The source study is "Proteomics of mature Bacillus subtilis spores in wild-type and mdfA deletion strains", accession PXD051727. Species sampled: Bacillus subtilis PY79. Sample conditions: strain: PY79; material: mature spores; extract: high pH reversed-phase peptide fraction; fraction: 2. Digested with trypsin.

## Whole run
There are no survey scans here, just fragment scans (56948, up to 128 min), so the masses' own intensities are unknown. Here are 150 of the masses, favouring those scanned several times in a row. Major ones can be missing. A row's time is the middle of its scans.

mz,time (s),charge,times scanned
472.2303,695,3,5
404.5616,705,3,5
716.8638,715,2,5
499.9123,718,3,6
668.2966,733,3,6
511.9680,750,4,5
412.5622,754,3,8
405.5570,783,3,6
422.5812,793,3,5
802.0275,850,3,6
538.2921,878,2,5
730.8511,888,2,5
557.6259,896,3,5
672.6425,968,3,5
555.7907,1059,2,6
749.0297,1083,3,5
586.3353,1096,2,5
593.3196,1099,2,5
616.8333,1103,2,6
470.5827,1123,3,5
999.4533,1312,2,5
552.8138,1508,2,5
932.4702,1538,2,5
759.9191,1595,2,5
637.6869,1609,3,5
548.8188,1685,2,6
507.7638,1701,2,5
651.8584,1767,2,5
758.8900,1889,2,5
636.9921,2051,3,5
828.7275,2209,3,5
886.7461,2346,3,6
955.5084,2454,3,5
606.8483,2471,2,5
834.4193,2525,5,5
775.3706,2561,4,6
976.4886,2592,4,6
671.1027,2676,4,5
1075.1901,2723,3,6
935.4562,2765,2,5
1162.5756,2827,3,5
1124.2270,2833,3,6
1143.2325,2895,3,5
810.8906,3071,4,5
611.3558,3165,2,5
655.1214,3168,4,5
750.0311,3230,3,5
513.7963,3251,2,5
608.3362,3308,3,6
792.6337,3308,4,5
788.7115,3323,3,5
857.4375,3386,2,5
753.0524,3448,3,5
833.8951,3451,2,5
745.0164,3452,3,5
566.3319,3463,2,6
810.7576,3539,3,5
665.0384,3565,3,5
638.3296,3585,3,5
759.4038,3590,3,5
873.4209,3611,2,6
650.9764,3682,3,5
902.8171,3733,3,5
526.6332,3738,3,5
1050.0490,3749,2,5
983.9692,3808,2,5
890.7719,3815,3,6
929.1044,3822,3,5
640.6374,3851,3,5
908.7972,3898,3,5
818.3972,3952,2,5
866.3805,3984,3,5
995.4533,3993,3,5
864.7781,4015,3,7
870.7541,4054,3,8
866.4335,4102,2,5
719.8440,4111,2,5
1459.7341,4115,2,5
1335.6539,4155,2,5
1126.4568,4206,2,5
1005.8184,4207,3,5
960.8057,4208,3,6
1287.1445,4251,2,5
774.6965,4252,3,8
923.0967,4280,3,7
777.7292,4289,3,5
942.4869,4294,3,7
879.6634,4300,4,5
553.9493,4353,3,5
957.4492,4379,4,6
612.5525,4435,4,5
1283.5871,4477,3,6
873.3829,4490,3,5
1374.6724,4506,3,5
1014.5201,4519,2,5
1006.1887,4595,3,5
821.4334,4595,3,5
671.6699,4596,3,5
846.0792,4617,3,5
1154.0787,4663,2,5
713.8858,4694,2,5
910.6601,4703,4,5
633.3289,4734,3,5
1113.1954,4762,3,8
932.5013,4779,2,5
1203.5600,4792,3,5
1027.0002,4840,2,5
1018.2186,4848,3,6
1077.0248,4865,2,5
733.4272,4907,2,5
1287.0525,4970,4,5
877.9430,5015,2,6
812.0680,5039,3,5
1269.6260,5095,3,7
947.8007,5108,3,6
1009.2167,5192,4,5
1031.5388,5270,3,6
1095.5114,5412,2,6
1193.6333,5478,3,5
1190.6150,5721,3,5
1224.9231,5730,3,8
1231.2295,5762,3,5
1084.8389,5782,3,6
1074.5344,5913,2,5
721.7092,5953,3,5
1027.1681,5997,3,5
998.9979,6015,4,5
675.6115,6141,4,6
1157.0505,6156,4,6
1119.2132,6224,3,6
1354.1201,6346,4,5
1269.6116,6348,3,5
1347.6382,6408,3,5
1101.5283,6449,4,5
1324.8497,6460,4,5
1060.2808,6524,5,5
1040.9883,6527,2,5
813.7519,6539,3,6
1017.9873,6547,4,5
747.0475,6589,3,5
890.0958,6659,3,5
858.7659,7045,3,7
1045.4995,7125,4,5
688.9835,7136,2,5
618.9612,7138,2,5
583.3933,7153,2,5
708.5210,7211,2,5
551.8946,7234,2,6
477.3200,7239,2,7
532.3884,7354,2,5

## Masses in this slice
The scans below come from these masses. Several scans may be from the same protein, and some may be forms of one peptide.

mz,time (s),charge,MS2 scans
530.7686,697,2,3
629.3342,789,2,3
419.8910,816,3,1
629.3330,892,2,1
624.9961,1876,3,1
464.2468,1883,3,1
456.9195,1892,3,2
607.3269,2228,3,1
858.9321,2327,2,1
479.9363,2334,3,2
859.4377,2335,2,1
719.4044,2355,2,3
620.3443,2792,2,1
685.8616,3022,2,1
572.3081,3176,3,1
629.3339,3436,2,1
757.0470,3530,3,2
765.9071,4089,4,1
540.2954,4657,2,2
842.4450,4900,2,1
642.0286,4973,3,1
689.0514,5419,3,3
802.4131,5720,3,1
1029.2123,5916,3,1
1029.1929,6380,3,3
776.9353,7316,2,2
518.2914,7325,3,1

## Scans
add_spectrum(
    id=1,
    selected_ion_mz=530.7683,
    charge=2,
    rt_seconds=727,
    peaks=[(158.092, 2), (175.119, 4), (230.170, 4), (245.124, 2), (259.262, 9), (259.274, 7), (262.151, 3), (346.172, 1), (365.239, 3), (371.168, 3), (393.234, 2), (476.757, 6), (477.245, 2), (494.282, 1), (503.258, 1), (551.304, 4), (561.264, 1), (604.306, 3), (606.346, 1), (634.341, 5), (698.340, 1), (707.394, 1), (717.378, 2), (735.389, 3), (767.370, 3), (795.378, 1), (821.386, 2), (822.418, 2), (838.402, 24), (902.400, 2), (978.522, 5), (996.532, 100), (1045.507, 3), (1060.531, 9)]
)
Peak assignments: 175.119 = y1 +R; 262.151 = y2 +S; 393.234 = b1 +(tmt)-Y; 494.282 = b2 +T; 551.304 = b3 +G; 698.340 = b4 +M(ox); 158.092 = y1-NH3; 245.124 = y2-NH3; 346.172 = y3-NH3; 503.258 = y5-CH4SO; 604.306 = y6-CH4SO; 634.341 = b4-CH4SO; 735.389 = b5-CH4SO; 822.418 = b6-CH4SO; 365.239 = a1; 1060.531 = p; 230.170 = intact tag
Top hit: (tmt)-YTGM(ox)TSR
Estimated confidence: 90%

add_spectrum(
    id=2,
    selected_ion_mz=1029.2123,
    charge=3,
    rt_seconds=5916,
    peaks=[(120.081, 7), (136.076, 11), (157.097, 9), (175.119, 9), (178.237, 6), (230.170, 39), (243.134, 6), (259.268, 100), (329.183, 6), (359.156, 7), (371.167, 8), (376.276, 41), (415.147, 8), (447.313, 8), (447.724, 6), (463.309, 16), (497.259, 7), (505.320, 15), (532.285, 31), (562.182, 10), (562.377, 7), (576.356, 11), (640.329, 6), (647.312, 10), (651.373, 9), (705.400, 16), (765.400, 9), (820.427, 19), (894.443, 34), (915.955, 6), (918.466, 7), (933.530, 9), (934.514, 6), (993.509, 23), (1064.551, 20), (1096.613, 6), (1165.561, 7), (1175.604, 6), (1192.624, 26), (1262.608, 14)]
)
Peak assignments: 175.119 = y1 +R; 532.285 = y5; 647.312 = y6 +N(deam); 918.466 = y9 +SAI; 1262.608 = y13; 765.400 = b5; 894.443 = b6 +E; 993.509 = b7 +V; 1064.551 = b8 +A; 329.183 = NTI internal; 120.081 = immonium F; 136.076 = immonium Y; 230.170 = intact tag
Top hit: (tmt)-YATAEEVANTIVFLASDAASAIN(deam)GTAQR picked at isotope +1
Estimated confidence: 90%

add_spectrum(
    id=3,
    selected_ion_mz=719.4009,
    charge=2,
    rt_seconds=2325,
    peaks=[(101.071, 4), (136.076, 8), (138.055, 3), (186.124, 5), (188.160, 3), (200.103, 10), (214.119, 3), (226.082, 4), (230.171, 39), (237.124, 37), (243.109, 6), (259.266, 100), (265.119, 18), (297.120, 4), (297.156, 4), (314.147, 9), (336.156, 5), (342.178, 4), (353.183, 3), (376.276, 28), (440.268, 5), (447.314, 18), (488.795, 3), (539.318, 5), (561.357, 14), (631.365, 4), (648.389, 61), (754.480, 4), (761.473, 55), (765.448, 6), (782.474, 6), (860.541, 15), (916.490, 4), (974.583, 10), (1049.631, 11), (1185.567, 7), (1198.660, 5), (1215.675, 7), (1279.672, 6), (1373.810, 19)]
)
Peak assignments: 376.276 = y1 +K(tmt); 447.314 = y2 +A; 561.357 = y3 +N; 648.389 = y4 +S; 761.473 = y5 +I; 860.541 = y6 +V; 974.583 = y7 +N; 265.119 = b2 +TY; 336.156 = b3 +A; 631.365 = y4-NH3; 237.124 = a2; 186.124 = NV-CO internal; 200.103 = AQ internal; 214.119 = NV internal; 243.109 = QN internal; 314.147 = AQN internal; 342.178 = QNV internal; 101.071 = immonium Q; 136.076 = immonium Y; 230.171 = intact tag
Top hit: TYAQNVISNAK(tmt)
Estimated confidence: 99%

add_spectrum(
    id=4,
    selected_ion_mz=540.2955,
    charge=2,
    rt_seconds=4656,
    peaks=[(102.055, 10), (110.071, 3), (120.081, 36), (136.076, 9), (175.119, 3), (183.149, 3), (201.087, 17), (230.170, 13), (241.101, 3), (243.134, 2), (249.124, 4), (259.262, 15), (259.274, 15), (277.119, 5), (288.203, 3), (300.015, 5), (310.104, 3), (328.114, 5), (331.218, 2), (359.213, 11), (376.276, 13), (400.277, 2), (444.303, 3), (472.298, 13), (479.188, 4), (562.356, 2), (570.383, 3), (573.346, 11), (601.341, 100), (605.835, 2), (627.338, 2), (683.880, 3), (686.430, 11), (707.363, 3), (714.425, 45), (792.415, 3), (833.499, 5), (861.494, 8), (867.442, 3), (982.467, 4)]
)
Peak assignments: 359.213 = b1 +(tmt)-E; 472.298 = b2 +I; 601.341 = b3 +E; 714.425 = b4 +I; 861.494 = b5 +F; 201.087 = y2-H2O; 331.218 = a1; 444.303 = a2; 573.346 = a3; 686.430 = a4; 833.499 = a5; 243.134 = IE internal; 249.124 = FE-CO internal; 277.119 = FE internal; 102.055 = immonium E; 120.081 = immonium F; 230.170 = intact tag
Top hit: (tmt)-EIEIFEA
Estimated confidence: 85%

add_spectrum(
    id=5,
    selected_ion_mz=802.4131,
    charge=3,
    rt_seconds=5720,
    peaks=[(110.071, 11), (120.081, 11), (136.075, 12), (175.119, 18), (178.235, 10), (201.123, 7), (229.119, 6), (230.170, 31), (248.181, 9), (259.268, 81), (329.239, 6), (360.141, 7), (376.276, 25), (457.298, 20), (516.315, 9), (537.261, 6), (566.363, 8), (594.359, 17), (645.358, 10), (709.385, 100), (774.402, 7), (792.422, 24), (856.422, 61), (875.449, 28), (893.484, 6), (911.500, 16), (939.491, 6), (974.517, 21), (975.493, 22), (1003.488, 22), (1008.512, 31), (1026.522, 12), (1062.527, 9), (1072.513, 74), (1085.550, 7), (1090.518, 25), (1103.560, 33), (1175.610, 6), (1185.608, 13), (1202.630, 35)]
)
Peak assignments: 175.119 = y1 +R; 516.315 = y4 +VIE; 645.358 = y5 +E; 774.402 = y6 +E; 875.449 = y7 +T; 974.517 = y8 +V; 1103.560 = y9 +E; 1202.630 = y10 +V; 329.239 = b1 +(tmt)-V; 457.298 = b2 +Q; 594.359 = b3 +H; 709.385 = b4 +D; 856.422 = b5 +M(ox); 1003.488 = b6 +F; 1090.518 = b7 +S; 1085.550 = y9-H2O; 792.422 = b5-CH4SO; 939.491 = b6-CH4SO; 1026.522 = b7-CH4SO; 1072.513 = b7-H2O; 566.363 = a3; 975.493 = a6; 1062.527 = a7; 201.123 = SI internal; 229.119 = VE internal; 360.141 = TEE internal; 110.071 = immonium H; 120.081 = immonium F; 230.170 = intact tag
Top hit: (tmt)-VQHDM(ox)FSIVEVTEEVIER
Estimated confidence: 99%

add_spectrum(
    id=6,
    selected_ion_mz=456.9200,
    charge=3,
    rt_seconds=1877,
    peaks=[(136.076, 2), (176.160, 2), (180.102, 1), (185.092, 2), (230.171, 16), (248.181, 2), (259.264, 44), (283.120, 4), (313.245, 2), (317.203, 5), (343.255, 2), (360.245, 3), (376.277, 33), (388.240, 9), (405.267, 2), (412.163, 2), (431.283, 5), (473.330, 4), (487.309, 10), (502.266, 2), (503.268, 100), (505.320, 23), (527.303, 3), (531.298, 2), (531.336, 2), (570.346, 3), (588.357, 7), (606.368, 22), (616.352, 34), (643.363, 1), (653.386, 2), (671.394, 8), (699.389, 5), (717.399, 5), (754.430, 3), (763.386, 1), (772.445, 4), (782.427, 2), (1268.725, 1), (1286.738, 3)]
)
Peak assignments: 376.277 = y1 +K(tmt); 505.320 = y2 +E; 606.368 = y3 +T; 317.203 = b1 +(tmt)-S; 388.240 = b2 +A; 503.268 = b3 +D; 616.352 = b4 +L; 763.386 = b5 +M(ox); 487.309 = y2-H2O; 588.357 = y3-H2O; 699.389 = b5-CH4SO; 360.245 = a2; 230.171 = intact tag
Top hit: (tmt)-SADLM(ox)TEK(tmt)
Estimated confidence: 99%

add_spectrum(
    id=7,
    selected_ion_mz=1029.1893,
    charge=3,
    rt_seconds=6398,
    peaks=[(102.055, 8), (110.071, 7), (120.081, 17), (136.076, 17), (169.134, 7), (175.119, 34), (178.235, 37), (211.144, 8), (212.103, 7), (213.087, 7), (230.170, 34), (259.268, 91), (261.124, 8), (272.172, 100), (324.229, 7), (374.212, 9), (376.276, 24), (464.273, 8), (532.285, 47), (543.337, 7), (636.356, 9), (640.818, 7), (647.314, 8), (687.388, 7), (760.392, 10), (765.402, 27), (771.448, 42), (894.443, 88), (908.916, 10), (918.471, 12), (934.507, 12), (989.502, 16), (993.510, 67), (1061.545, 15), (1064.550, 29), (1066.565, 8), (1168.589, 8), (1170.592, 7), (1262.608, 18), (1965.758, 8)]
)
Peak assignments: 175.119 = y1 +R; 374.212 = y3 +AQ; 532.285 = y5 +GT; 647.314 = y6 +N(deam); 760.392 = y7 +I; 918.471 = y9 +SA; 989.502 = y10 +A; 1262.608 = y13 +SDA; 464.273 = b2 +(tmt)-YA; 636.356 = b4 +TA; 765.402 = b5 +E; 894.443 = b6 +E; 993.510 = b7 +V; 1064.550 = b8 +A; 102.055 = immonium E; 120.081 = immonium F; 136.076 = immonium Y; 230.170 = intact tag
Top hit: (tmt)-YATAEEVAN(deam)TIVFLASDAASAIN(deam)GTAQR
Estimated confidence: 85%

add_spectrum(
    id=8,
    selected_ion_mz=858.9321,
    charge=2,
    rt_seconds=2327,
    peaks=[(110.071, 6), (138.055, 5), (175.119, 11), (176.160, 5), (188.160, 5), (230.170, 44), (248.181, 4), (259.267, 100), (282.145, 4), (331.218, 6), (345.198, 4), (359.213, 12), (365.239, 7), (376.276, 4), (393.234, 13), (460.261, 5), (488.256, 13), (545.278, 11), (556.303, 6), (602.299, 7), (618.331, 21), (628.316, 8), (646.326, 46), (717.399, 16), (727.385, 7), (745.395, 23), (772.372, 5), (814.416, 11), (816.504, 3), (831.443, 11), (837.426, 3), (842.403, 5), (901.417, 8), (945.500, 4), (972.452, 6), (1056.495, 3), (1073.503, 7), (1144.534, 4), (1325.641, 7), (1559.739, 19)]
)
Peak assignments: 175.119 = y1 +R; 945.500 = y9; 393.234 = b1 +(tmt)-Y; 556.303 = b2 +Y; 772.372 = b4 +SE; 901.417 = b5 +E; 972.452 = b6 +A; 1073.503 = b7 +T; 1144.534 = b8 +A; 365.239 = a1; 230.170 = intact tag
Top hit: (tmt)-YYSEEATAPTTVR
Estimated confidence: 90%

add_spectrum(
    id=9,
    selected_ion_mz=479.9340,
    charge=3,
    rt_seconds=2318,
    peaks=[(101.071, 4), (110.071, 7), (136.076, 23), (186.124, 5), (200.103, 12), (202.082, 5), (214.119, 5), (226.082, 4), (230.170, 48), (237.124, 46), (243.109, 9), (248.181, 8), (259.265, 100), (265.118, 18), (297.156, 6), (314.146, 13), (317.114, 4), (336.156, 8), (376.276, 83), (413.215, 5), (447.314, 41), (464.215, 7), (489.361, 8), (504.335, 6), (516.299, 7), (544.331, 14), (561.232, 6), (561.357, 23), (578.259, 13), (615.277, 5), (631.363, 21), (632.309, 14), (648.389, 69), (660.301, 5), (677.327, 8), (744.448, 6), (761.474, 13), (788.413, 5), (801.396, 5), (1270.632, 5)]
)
Same neutral mass as scan 3, in a different charge state and at about the same time. Shared peaks include scan 3's b2, b3, y1, y2, y3, y4 and y5.
Peak assignments: 376.276 = y1 +K(tmt); 447.314 = y2 +A; 561.357 = y3 +N; 648.389 = y4 +S; 761.474 = y5 +I; 265.118 = b2 +TY; 336.156 = b3 +A; 464.215 = b4 +Q; 578.259 = b5 +N; 677.327 = b6 +V; 544.331 = y3-NH3; 631.363 = y4-NH3; 744.448 = y5-NH3; 561.232 = b5-NH3; 660.301 = b6-NH3; 237.124 = a2; 186.124 = NV-CO internal; 200.103 = AQ internal; 202.082 = SN internal; 214.119 = NV internal; 243.109 = QN internal; 314.146 = AQN internal; 413.215 = AQNV internal; 101.071 = immonium Q; 136.076 = immonium Y; 230.170 = intact tag
Top hit: TYAQNVISNAK(tmt)
Estimated confidence: 99%

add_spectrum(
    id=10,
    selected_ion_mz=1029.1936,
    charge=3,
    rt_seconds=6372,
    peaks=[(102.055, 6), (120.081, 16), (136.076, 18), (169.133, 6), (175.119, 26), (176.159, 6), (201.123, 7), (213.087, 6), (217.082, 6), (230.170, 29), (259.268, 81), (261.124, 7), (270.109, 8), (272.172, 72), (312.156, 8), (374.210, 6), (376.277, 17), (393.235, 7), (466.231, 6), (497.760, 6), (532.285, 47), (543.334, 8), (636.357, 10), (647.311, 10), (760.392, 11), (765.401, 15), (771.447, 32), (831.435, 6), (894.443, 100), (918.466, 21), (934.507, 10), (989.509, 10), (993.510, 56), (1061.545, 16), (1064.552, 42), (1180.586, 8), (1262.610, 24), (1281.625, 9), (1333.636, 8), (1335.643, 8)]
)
Peak assignments: 175.119 = y1 +R; 532.285 = y5; 647.311 = y6 +N(deam); 760.392 = y7 +I; 831.435 = y8 +A; 918.466 = y9 +S; 989.509 = y10 +A; 1262.610 = y13 +SDA; 1333.636 = y14 +A; 393.235 = b1 +(tmt)-Y; 636.357 = b4 +ATA; 765.401 = b5 +E; 894.443 = b6 +E; 993.510 = b7 +V; 1064.552 = b8 +A; 102.055 = immonium E; 120.081 = immonium F; 136.076 = immonium Y; 230.170 = intact tag
Top hit: (tmt)-YATAEEVANTIVFLASDAASAIN(deam)GTAQR picked at isotope +1
Estimated confidence: 85%

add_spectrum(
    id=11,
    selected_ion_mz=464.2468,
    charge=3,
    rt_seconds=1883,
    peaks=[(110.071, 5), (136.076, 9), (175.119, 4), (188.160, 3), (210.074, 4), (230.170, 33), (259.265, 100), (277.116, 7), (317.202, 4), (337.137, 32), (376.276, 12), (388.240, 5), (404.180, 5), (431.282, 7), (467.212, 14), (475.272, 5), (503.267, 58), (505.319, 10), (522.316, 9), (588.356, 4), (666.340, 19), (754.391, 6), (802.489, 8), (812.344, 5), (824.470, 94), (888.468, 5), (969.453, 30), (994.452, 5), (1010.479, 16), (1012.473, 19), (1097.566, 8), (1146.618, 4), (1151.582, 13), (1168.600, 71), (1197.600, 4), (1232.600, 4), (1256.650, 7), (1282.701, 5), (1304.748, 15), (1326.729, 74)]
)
Peak assignments: 376.276 = y1 +K(tmt); 888.468 = y5; 317.202 = b1 +(tmt)-S; 388.240 = b2 +A; 503.267 = b3 +D; 824.470 = y5-CH4SO; 475.272 = a3; 230.170 = intact tag
Top hit: (tmt)-SADLM(ox)TEK(tmt) with a sodium ion in place of a proton (+21.982 Da) (unlocalised)
Estimated confidence: 35%

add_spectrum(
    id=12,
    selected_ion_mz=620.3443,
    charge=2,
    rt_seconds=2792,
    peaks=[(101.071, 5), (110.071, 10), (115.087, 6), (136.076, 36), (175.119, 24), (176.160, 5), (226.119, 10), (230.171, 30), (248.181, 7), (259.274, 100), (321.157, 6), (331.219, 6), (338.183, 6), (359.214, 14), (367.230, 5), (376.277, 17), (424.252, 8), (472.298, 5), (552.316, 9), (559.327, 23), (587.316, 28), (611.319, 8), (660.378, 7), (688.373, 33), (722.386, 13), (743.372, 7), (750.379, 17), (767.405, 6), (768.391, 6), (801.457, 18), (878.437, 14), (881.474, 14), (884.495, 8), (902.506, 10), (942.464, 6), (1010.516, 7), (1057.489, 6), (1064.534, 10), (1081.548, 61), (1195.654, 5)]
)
Peak assignments: 175.119 = y1 +R; 338.183 = y2 +Y; 552.316 = y4 +LT; 768.391 = y6 +SE; 881.474 = y7 +I; 359.214 = b1 +(tmt)-E; 472.298 = b2 +I; 559.327 = b3 +S; 688.373 = b4 +E; 801.457 = b5 +L; 902.506 = b6 +T; 321.157 = y2-NH3; 750.379 = y6-H2O; 884.495 = b6-H2O; 331.219 = a1; 660.378 = a4; 136.076 = immonium Y; 230.171 = intact tag
Top hit: (tmt)-EISELTYR
Estimated confidence: 99%

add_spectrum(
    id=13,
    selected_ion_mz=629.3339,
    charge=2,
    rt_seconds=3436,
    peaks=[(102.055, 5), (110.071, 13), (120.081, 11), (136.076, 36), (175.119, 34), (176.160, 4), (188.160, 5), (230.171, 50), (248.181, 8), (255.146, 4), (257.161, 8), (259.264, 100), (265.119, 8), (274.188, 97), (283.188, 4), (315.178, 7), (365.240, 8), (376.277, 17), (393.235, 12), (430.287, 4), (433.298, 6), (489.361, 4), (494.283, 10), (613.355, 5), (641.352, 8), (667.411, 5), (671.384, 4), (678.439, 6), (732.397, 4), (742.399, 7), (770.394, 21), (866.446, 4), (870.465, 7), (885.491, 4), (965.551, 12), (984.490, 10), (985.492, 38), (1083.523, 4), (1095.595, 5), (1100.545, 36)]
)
Peak assignments: 175.119 = y1 +R; 274.188 = y2 +V; 393.235 = b1 +(tmt)-Y; 494.283 = b2 +T; 641.352 = b3 +F; 770.394 = b4 +E; 984.490 = b6 +VD; 257.161 = y2-NH3; 365.240 = a1; 613.355 = a3; 742.399 = a4; 102.055 = immonium E; 120.081 = immonium F; 136.076 = immonium Y; 230.171 = intact tag
Top hit: (tmt)-YTFEVDVR
Estimated confidence: 90%

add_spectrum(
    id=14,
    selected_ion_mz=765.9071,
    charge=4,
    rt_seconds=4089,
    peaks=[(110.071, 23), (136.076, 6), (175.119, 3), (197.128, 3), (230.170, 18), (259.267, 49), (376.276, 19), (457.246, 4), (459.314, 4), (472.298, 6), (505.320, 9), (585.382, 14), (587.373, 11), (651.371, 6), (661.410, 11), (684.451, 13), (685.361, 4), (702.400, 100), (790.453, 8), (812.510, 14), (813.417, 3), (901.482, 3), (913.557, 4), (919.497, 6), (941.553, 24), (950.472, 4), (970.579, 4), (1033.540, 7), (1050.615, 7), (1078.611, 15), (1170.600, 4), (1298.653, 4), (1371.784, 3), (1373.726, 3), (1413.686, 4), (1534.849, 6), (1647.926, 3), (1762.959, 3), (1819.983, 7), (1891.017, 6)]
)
Peak assignments: 376.276 = y1 +K(tmt); 505.320 = y2 +E; 661.410 = y4 +GV; 790.453 = y5 +E; 919.497 = y6 +E; 1033.540 = y7 +N; 1170.600 = y8 +H; 1298.653 = y10 +GA; 1413.686 = y11 +D; 472.298 = b2 +(tmt)-LE; 585.382 = b3 +L; 684.451 = b4 +V; 812.510 = b5 +Q; 941.553 = b6 +E; 1078.611 = b7 +H; 1371.784 = b10 +PPV; 1534.849 = b11 +Y; 1647.926 = b12 +L; 1762.959 = b13 +D; 1819.983 = b14 +G; 1891.017 = b15 +A; 901.482 = y6-H2O; 913.557 = a6; 1050.615 = a7; 197.128 = PV internal; 457.246 = PPVY internal; 685.361 = PPVYLD internal; 110.071 = immonium H; 136.076 = immonium Y; 230.170 = intact tag
Top hit: (tmt)-LELVQEHPPVYLDGAHNEEGVEK(tmt)
Estimated confidence: 99%

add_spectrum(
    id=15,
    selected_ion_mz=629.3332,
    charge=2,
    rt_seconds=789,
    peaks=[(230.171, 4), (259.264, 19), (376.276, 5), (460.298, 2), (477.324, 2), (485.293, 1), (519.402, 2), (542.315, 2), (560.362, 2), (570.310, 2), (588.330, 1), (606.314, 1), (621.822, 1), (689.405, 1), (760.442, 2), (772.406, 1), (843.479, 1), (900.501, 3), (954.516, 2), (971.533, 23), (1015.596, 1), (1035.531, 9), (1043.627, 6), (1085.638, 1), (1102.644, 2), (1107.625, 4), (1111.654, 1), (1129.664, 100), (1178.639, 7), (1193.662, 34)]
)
Peak assignments: 376.276 = y1 +K(tmt); 477.324 = y2 +T; 460.298 = y2-NH3; 560.362 = y3-CH4SO; 689.405 = y4-CH4SO; 760.442 = y5-CH4SO; 570.310 = b4-CH4SO; 230.171 = intact tag
Top hit: (tmt)-GM(ox)AEM(ox)TK(tmt)
Estimated confidence: 90%

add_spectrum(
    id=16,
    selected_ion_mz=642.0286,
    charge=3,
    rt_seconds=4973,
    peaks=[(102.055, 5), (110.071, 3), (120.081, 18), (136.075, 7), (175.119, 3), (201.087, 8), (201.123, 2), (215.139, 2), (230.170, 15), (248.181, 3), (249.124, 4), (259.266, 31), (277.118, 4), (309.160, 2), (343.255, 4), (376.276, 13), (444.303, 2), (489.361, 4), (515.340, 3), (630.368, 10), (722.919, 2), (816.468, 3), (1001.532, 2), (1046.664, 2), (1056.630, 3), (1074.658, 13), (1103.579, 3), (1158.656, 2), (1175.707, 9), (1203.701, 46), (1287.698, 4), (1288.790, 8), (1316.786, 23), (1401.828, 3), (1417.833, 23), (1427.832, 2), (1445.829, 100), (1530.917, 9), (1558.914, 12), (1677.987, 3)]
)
Relative to scan 4, the neutral mass is about 844.49 Da heavier. Moved by the same mass: that scan's b1 to 1203.701 (b7 here), b2 to 1316.786 (b8 here), b3 to 1445.829 (b9 here), b4 to 1558.914 (b10 here).
Peak assignments: 343.255 = b1 +(tmt)-L; 444.303 = b2 +T; 515.340 = b3 +A; 630.368 = b4 +D; 1074.658 = b6 +SK(tmt); 1203.701 = b7 +E; 1316.786 = b8 +I; 1445.829 = b9 +E; 1558.914 = b10 +I; 201.087 = y2-H2O; 1046.664 = a6; 1175.707 = a7; 1288.790 = a8; 1417.833 = a9; 1530.917 = a10; 249.124 = FE-CO internal; 277.118 = FE internal; 102.055 = immonium E; 120.081 = immonium F; 230.170 = intact tag
Top hit: (tmt)-LTADSK(tmt)EIEIFEA
Estimated confidence: 99%

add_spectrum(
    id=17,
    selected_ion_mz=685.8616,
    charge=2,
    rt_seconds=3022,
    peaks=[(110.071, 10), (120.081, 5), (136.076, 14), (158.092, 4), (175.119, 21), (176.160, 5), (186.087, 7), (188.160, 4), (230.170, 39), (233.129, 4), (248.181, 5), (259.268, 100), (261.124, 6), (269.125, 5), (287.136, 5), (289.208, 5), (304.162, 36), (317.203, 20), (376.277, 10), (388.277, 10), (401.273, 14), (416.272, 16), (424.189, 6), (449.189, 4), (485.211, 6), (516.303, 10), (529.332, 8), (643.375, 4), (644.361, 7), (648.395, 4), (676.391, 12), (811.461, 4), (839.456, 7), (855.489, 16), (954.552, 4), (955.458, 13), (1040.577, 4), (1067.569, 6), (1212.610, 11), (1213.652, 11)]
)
Peak assignments: 175.119 = y1 +R; 304.162 = y2 +E; 955.458 = y7; 317.203 = b1 +(tmt)-S; 416.272 = b2 +V; 676.391 = b4 +PY; 839.456 = b5 +Y; 1067.569 = b7 +LD; 158.092 = y1-NH3; 287.136 = y2-NH3; 289.208 = a1; 388.277 = a2; 648.395 = a4; 811.461 = a5; 424.189 = PYY internal; 136.076 = immonium Y; 230.170 = intact tag
Top hit: (tmt)-SVPYYLDER
Estimated confidence: 99%

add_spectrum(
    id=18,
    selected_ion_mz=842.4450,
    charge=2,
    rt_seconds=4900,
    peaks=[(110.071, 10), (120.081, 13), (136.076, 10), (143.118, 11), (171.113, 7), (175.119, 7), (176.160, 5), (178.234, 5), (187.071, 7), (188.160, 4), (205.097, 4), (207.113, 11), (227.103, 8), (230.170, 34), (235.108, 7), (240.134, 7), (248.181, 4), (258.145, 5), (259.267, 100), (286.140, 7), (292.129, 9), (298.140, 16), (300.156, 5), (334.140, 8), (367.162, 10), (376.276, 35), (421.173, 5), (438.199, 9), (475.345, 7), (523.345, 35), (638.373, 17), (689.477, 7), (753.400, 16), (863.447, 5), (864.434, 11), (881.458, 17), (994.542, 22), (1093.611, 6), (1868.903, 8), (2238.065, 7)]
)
Peak assignments: 376.276 = y1 +K(tmt); 523.345 = y2 +F; 638.373 = y3 +D; 753.400 = y4 +D; 881.458 = y5 +Q; 994.542 = y6 +L; 1093.611 = y7 +V; 171.113 = b2 +AV; 258.145 = b3 +S; 863.447 = y5-H2O; 864.434 = y5-NH3; 240.134 = b3-H2O; 143.118 = a2; 286.140 = GEV internal; 292.129 = SFG internal; 334.140 = FGE internal; 421.173 = SFGE internal; 120.081 = immonium F; 230.170 = intact tag
Top hit: AVSFGEVLQDDFK(tmt)
Estimated confidence: 99%

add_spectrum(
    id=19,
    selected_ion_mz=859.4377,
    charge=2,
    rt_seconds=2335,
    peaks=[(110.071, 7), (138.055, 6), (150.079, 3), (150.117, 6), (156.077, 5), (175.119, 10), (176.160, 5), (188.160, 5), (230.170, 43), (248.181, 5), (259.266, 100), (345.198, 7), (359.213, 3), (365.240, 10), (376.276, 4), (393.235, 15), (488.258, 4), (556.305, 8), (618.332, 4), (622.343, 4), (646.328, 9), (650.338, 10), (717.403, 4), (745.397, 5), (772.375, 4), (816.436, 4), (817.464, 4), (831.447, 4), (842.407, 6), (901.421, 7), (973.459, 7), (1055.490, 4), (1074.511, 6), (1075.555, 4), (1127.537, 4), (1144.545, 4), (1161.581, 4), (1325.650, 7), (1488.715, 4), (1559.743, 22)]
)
Peak assignments: 175.119 = y1 +R; 1161.581 = y11; 393.235 = b1 +(tmt)-Y; 556.305 = b2 +Y; 772.375 = b4 +SE; 901.421 = b5 +E; 1144.545 = b8 +ATA; 1055.490 = b7-H2O; 365.240 = a1; 230.170 = intact tag
Top hit: (tmt)-YYSEEATAPTTVR picked at isotope +1
Estimated confidence: 99%

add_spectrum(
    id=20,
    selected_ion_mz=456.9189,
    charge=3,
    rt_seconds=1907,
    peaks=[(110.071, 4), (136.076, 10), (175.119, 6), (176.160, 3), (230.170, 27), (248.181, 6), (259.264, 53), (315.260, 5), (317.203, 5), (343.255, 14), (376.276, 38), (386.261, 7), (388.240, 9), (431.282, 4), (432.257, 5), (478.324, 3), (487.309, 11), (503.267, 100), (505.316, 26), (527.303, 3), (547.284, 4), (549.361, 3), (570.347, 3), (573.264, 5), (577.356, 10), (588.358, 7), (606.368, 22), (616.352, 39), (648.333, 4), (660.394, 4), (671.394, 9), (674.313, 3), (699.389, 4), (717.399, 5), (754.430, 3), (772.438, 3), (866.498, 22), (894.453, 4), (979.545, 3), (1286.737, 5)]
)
Same precursor as scan 6. Recurring here: that scan's b1, b2, b3, b4, y1, y2 and y3.
Peak assignments: 376.276 = y1 +K(tmt); 505.316 = y2 +E; 606.368 = y3 +T; 317.203 = b1 +(tmt)-S; 388.240 = b2 +A; 503.267 = b3 +D; 616.352 = b4 +L; 487.309 = y2-H2O; 588.358 = y3-H2O; 699.389 = b5-CH4SO; 230.170 = intact tag
Top hit: (tmt)-SADLM(ox)TEK(tmt)
Estimated confidence: 99%

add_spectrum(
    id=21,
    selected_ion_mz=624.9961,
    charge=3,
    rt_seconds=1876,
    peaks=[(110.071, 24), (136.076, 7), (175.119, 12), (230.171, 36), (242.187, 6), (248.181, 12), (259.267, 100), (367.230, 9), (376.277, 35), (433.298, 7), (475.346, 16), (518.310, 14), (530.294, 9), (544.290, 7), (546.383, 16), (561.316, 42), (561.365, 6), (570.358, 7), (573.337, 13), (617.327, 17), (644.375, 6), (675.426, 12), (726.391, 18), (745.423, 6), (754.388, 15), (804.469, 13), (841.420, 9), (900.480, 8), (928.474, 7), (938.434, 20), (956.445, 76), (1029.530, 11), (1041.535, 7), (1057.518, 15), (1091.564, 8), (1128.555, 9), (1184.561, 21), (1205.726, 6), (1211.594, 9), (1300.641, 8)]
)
Against scan 8, this peptide measures about 156.12 Da heavier. Recurring here: that scan's y1. Shifted by that mass: scan 8's b4 to 928.474 (b5 here), b5 to 1057.518 (b6 here), b6 to 1128.555 (b7 here), b8 to 1300.641 (b9 here).
Peak assignments: 175.119 = y1 +R; 573.337 = y5; 644.375 = y6 +A; 745.423 = y7 +T; 928.474 = b5; 1057.518 = b6 +E; 1128.555 = b7 +A; 1300.641 = b9 +TA; 1211.594 = b8-H2O; 841.420 = b13-NH3++; 900.480 = a5; 1029.530 = a6; 136.076 = immonium Y; 230.171 = intact tag
Top hit: (tmt)-RYYSEEATAPTTVR
Estimated confidence: 90%

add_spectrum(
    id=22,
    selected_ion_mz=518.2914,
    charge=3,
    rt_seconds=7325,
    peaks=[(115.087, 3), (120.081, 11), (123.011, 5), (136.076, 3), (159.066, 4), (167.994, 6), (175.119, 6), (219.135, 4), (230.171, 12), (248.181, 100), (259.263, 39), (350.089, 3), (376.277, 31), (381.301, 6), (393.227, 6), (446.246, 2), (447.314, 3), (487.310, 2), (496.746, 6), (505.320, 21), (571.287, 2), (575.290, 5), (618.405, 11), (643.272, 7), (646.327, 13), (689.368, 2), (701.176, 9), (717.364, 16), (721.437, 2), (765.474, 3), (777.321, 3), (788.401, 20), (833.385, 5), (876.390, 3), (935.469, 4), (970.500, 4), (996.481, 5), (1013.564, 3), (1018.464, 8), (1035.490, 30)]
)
Peak assignments: 376.277 = y1 +K(tmt); 505.320 = y2 +E; 618.405 = y3 +I; 765.474 = y4 +F; 446.246 = b2 +(tmt)-TD; 575.290 = b3 +E; 646.327 = b4 +A; 717.364 = b5 +A; 788.401 = b6 +A; 935.469 = b7 +F; 487.310 = y2-H2O; 689.368 = a5; 120.081 = immonium F; 230.171 = intact tag
Top hit: (tmt)-TDEAAAFIEK(tmt)
Estimated confidence: 99%

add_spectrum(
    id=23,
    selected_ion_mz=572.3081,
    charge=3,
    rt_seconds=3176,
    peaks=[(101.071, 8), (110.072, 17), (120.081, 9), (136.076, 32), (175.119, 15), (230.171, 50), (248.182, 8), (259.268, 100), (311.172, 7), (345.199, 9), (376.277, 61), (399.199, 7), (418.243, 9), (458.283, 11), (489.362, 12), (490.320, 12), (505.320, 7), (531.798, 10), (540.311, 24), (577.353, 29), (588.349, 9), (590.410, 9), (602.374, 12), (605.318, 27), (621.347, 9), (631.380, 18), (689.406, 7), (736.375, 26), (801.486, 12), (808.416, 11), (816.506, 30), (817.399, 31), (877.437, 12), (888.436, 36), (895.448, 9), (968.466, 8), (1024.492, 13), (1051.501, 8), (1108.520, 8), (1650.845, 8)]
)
Peak assignments: 376.277 = y1 +K(tmt); 490.320 = y2 +N; 577.353 = y3 +S; 345.199 = b1 +(tmt)-D; 458.283 = b2 +L; 621.347 = b3 +Y; 736.375 = b4 +D; 136.076 = immonium Y; 230.171 = intact tag
Top hit: (tmt)-DLYDASEISNK(tmt) picked at isotope +2
Estimated confidence: 99%

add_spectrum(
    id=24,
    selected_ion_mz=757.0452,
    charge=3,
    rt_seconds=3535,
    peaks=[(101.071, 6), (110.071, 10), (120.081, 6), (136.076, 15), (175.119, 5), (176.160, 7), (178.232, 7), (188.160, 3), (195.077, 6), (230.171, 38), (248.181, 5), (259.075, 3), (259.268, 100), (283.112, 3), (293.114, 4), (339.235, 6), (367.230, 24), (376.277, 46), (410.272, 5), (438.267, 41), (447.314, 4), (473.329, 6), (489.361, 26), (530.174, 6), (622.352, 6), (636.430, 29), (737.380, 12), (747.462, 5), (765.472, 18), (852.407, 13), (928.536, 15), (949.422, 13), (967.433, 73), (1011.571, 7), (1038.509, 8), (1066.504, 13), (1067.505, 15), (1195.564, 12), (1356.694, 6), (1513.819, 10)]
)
Peak assignments: 376.277 = y1 +K(tmt); 489.361 = y2 +L; 636.430 = y3 +F; 765.472 = y4 +E; 928.536 = y5 +Y; 367.230 = b1 +(tmt)-H; 438.267 = b2 +A; 622.352 = b4 +PS; 737.380 = b5 +N(deam); 852.407 = b6 +D; 967.433 = b7 +D; 1066.504 = b8 +V; 747.462 = y4-H2O; 1011.571 = y6-CH4SO; 949.422 = b7-H2O; 339.235 = a1; 410.272 = a2; 1038.509 = a8; 293.114 = YE internal; 530.174 = PSN(deam)DD internal; 101.071 = immonium Q; 110.071 = immonium H; 120.081 = immonium F; 136.076 = immonium Y; 230.171 = intact tag; 1067.505 = b8 isotope
Top hit: (tmt)-HAPSN(deam)DDVQM(ox)YEFLK(tmt)
Estimated confidence: 99%

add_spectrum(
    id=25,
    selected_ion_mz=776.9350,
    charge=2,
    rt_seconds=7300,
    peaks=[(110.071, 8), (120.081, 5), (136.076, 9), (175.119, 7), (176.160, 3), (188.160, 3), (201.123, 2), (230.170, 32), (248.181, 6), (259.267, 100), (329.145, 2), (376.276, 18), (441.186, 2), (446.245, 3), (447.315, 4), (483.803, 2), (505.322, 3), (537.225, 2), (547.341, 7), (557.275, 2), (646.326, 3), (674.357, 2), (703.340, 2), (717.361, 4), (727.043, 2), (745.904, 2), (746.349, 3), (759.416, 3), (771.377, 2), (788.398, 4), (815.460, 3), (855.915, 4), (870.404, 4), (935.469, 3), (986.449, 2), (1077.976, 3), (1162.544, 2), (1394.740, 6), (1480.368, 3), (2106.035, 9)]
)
Same neutral mass as scan 22, at another charge and at about the same time. The peaks in common include that scan's b2, b4, b5, b6, b7, y1 and y2.
Peak assignments: 376.276 = y1 +K(tmt); 505.322 = y2 +E; 446.245 = b2 +(tmt)-TD; 646.326 = b4 +EA; 717.361 = b5 +A; 788.398 = b6 +A; 935.469 = b7 +F; 557.275 = b3-H2O; 120.081 = immonium F; 230.170 = intact tag
Top hit: (tmt)-TDEAAAFIEK(tmt)
Estimated confidence: 99%

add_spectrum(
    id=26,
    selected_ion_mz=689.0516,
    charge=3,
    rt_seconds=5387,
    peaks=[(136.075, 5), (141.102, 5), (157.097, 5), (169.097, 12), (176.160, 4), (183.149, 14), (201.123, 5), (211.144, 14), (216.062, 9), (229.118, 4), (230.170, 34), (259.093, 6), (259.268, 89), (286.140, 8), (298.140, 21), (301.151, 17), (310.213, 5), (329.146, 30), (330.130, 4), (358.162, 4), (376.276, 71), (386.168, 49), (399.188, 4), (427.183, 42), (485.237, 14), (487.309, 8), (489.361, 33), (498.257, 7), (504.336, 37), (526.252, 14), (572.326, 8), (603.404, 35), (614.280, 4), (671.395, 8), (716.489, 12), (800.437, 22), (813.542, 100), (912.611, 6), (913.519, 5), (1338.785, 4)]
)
Peak assignments: none made
Top hit: unidentified

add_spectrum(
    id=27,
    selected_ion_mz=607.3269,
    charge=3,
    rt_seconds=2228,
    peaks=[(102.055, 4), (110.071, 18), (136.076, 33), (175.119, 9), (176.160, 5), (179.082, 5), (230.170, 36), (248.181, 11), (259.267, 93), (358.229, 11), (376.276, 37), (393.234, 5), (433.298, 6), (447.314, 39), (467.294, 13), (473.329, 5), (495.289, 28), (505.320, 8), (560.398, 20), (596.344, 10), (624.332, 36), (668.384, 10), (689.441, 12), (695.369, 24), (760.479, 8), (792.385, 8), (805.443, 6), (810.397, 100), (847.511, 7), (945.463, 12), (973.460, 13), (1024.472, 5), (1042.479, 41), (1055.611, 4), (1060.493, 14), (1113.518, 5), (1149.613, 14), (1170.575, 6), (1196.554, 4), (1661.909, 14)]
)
Peak assignments: 376.276 = y1 +K(tmt); 447.314 = y2 +A; 560.398 = y3 +L; 689.441 = y4 +E; 760.479 = y5 +A; 847.511 = y6 +S; 358.229 = b1 +(tmt)-Q; 495.289 = b2 +H; 624.332 = b3 +E; 695.369 = b4 +A; 810.397 = b5 +D; 973.460 = b6 +Y; 1060.493 = b7 +S; 792.385 = b5-H2O; 1042.479 = b7-H2O; 1113.518 = b8-H2O; 467.294 = a2; 945.463 = a6; 102.055 = immonium E; 110.071 = immonium H; 136.076 = immonium Y; 230.170 = intact tag
Top hit: (tmt)-QHEADYSAELAK(tmt)
Estimated confidence: 99%

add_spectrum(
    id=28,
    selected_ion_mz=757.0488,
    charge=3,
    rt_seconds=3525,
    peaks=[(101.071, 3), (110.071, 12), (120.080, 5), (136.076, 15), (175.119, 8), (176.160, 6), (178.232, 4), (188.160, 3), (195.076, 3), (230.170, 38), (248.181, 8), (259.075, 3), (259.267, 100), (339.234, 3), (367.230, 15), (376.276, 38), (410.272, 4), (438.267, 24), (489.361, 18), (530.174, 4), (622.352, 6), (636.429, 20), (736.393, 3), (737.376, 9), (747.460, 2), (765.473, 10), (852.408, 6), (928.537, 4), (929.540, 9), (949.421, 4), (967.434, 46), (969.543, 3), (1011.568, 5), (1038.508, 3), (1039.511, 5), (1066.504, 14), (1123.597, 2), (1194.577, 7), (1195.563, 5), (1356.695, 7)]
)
Same precursor as scan 24 and at about the same time. The peaks in common include that scan's b6, b7, b8, y1, y2, y3, y4 and y5.
Peak assignments: 376.276 = y1 +K(tmt); 489.361 = y2 +L; 636.429 = y3 +F; 765.473 = y4 +E; 928.537 = y5 +Y; 367.230 = b1 +(tmt)-H; 438.267 = b2 +A; 622.352 = b4 +PS; 737.376 = b5 +N(deam); 852.408 = b6 +D; 967.434 = b7 +D; 1066.504 = b8 +V; 747.460 = y4-H2O; 1011.568 = y6-CH4SO; 949.421 = b7-H2O; 339.234 = a1; 410.272 = a2; 1038.508 = a8; 530.174 = PSN(deam)DD internal; 101.071 = immonium Q; 110.071 = immonium H; 120.080 = immonium F; 136.076 = immonium Y; 230.170 = intact tag
Top hit: (tmt)-HAPSN(deam)DDVQM(ox)YEFLK(tmt)
Estimated confidence: 98%

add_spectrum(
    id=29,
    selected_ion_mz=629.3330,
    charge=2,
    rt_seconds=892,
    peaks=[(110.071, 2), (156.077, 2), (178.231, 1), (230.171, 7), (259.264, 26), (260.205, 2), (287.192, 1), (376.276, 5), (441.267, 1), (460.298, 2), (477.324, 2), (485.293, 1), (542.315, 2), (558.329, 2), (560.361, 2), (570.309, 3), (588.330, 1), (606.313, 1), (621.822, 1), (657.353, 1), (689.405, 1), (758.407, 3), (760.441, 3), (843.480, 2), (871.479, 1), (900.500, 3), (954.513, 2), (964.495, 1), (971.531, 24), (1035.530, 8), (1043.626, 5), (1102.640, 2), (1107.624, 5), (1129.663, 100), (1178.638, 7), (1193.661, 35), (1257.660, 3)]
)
Peak assignments: 376.276 = y1 +K(tmt); 477.324 = y2 +T; 287.192 = b1 +(tmt)-G; 460.298 = y2-NH3; 560.361 = y3-CH4SO; 689.405 = y4-CH4SO; 760.441 = y5-CH4SO; 441.267 = b3-CH4SO; 570.309 = b4-CH4SO; 1257.660 = p; 230.171 = intact tag
Top hit: (tmt)-GM(ox)AEM(ox)TK(tmt)
Estimated confidence: 90%

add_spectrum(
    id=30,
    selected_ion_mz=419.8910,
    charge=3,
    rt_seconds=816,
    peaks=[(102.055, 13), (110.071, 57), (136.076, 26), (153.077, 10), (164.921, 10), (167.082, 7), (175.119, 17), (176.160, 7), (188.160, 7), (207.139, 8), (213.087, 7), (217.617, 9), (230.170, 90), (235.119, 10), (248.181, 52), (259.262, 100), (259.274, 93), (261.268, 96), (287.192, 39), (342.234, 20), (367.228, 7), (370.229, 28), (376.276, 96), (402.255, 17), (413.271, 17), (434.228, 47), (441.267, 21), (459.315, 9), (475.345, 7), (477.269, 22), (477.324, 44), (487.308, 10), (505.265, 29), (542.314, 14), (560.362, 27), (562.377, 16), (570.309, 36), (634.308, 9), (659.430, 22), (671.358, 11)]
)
The same neutral mass as scan 29, at another charge. Shared peaks include that scan's b1, y1 and y2.
Peak assignments: 376.276 = y1 +K(tmt); 477.324 = y2 +T; 287.192 = b1 +(tmt)-G; 434.228 = b2 +M(ox); 505.265 = b3 +A; 634.308 = b4 +E; 459.315 = y2-H2O; 560.362 = y3-CH4SO; 370.229 = b2-CH4SO; 441.267 = b3-CH4SO; 570.309 = b4-CH4SO; 477.269 = a3; 102.055 = immonium E; 230.170 = intact tag
Top hit: (tmt)-GM(ox)AEM(ox)TK(tmt)
Estimated confidence: 99%

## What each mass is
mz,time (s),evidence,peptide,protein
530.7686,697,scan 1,(tmt)-YTGM(ox)TSR,rplW
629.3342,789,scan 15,(tmt)-GM(ox)AEM(ox)TK(tmt),yvrD
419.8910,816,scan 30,(tmt)-GM(ox)AEM(ox)TK(tmt),yvrD
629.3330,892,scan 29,(tmt)-GM(ox)AEM(ox)TK(tmt),yvrD
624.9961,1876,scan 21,(tmt)-RYYSEEATAPTTVR,cssS
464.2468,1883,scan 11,(tmt)-SADLM(ox)TEK(tmt) with a sodium ion in place of a proton (+21.982 Da); the site is not settled (only a guess),"rplW, if the peptide is right"
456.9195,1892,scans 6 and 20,(tmt)-SADLM(ox)TEK(tmt),rplW
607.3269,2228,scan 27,(tmt)-QHEADYSAELAK(tmt),yheC
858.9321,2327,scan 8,(tmt)-YYSEEATAPTTVR,cssS
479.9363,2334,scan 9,TYAQNVISNAK(tmt),glyA
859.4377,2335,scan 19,(tmt)-YYSEEATAPTTVR picked at isotope +1,cssS
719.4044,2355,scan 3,TYAQNVISNAK(tmt),glyA
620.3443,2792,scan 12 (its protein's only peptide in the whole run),(tmt)-EISELTYR,yclM (rests on one peptide)
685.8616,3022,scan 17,(tmt)-SVPYYLDER,yheC
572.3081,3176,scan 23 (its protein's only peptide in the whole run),(tmt)-DLYDASEISNK(tmt) picked at isotope +2,folC (rests on one peptide)
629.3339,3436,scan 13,(tmt)-YTFEVDVR,rplW
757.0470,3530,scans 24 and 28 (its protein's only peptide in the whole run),(tmt)-HAPSN(deam)DDVQM(ox)YEFLK(tmt),engB (rests on one peptide)
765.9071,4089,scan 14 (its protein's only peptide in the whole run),(tmt)-LELVQEHPPVYLDGAHNEEGVEK(tmt),folC (rests on one peptide)
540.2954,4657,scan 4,(tmt)-EIEIFEA,rplW
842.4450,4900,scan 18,AVSFGEVLQDDFK(tmt),glyA
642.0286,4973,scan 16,(tmt)-LTADSK(tmt)EIEIFEA,rplW
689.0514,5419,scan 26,unassigned,-
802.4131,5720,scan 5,(tmt)-VQHDM(ox)FSIVEVTEEVIER,cssS
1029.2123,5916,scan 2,(tmt)-YATAEEVANTIVFLASDAASAIN(deam)GTAQR picked at isotope +1,yvrD
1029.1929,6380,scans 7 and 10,(tmt)-YATAEEVAN(deam)TIVFLASDAASAIN(deam)GTAQR,yvrD
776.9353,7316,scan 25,(tmt)-TDEAAAFIEK(tmt),yvrD
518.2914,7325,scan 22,(tmt)-TDEAAAFIEK(tmt),yvrD

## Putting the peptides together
- Scans 1, 4, 6, 13, 16 and 20: 5 peptides of Large ribosomal subunit protein uL23 (rplW, P42924). These scans cover residues 17-24, 26-33, 69-75 and 83-95 of its 95 residues. Scan 11 may belong here too.
- Scans 2, 7, 10, 15, 22, 25, 29 and 30: 3 peptides of Uncharacterized oxidoreductase YvrD (yvrD, O34782). These scans cover residues 67-76, 167-173 and 227-254 of its 263 residues.
- Scans 3, 9 and 18: 2 peptides of Serine hydroxymethyltransferase (glyA, P39148). These scans cover residues 267-290 of its 415 residues.
- Scans 5, 8, 19 and 21: 3 peptides of Sensor histidine kinase CssS (cssS, O32193). These scans cover residues 64-77 and 311-328 of its 451 residues.
- Scans 14 and 23: 2 peptides of Dihydrofolate synthase/folylpolyglutamate synthase (folC, Q05865). These scans cover residues 303-325 and 380-390 of its 430 residues.
- Scans 17 and 27: 2 peptides of Endospore coat-associated protein YheC (yheC, O07544). These scans cover residues 12-23 and 286-294 of its 363 residues.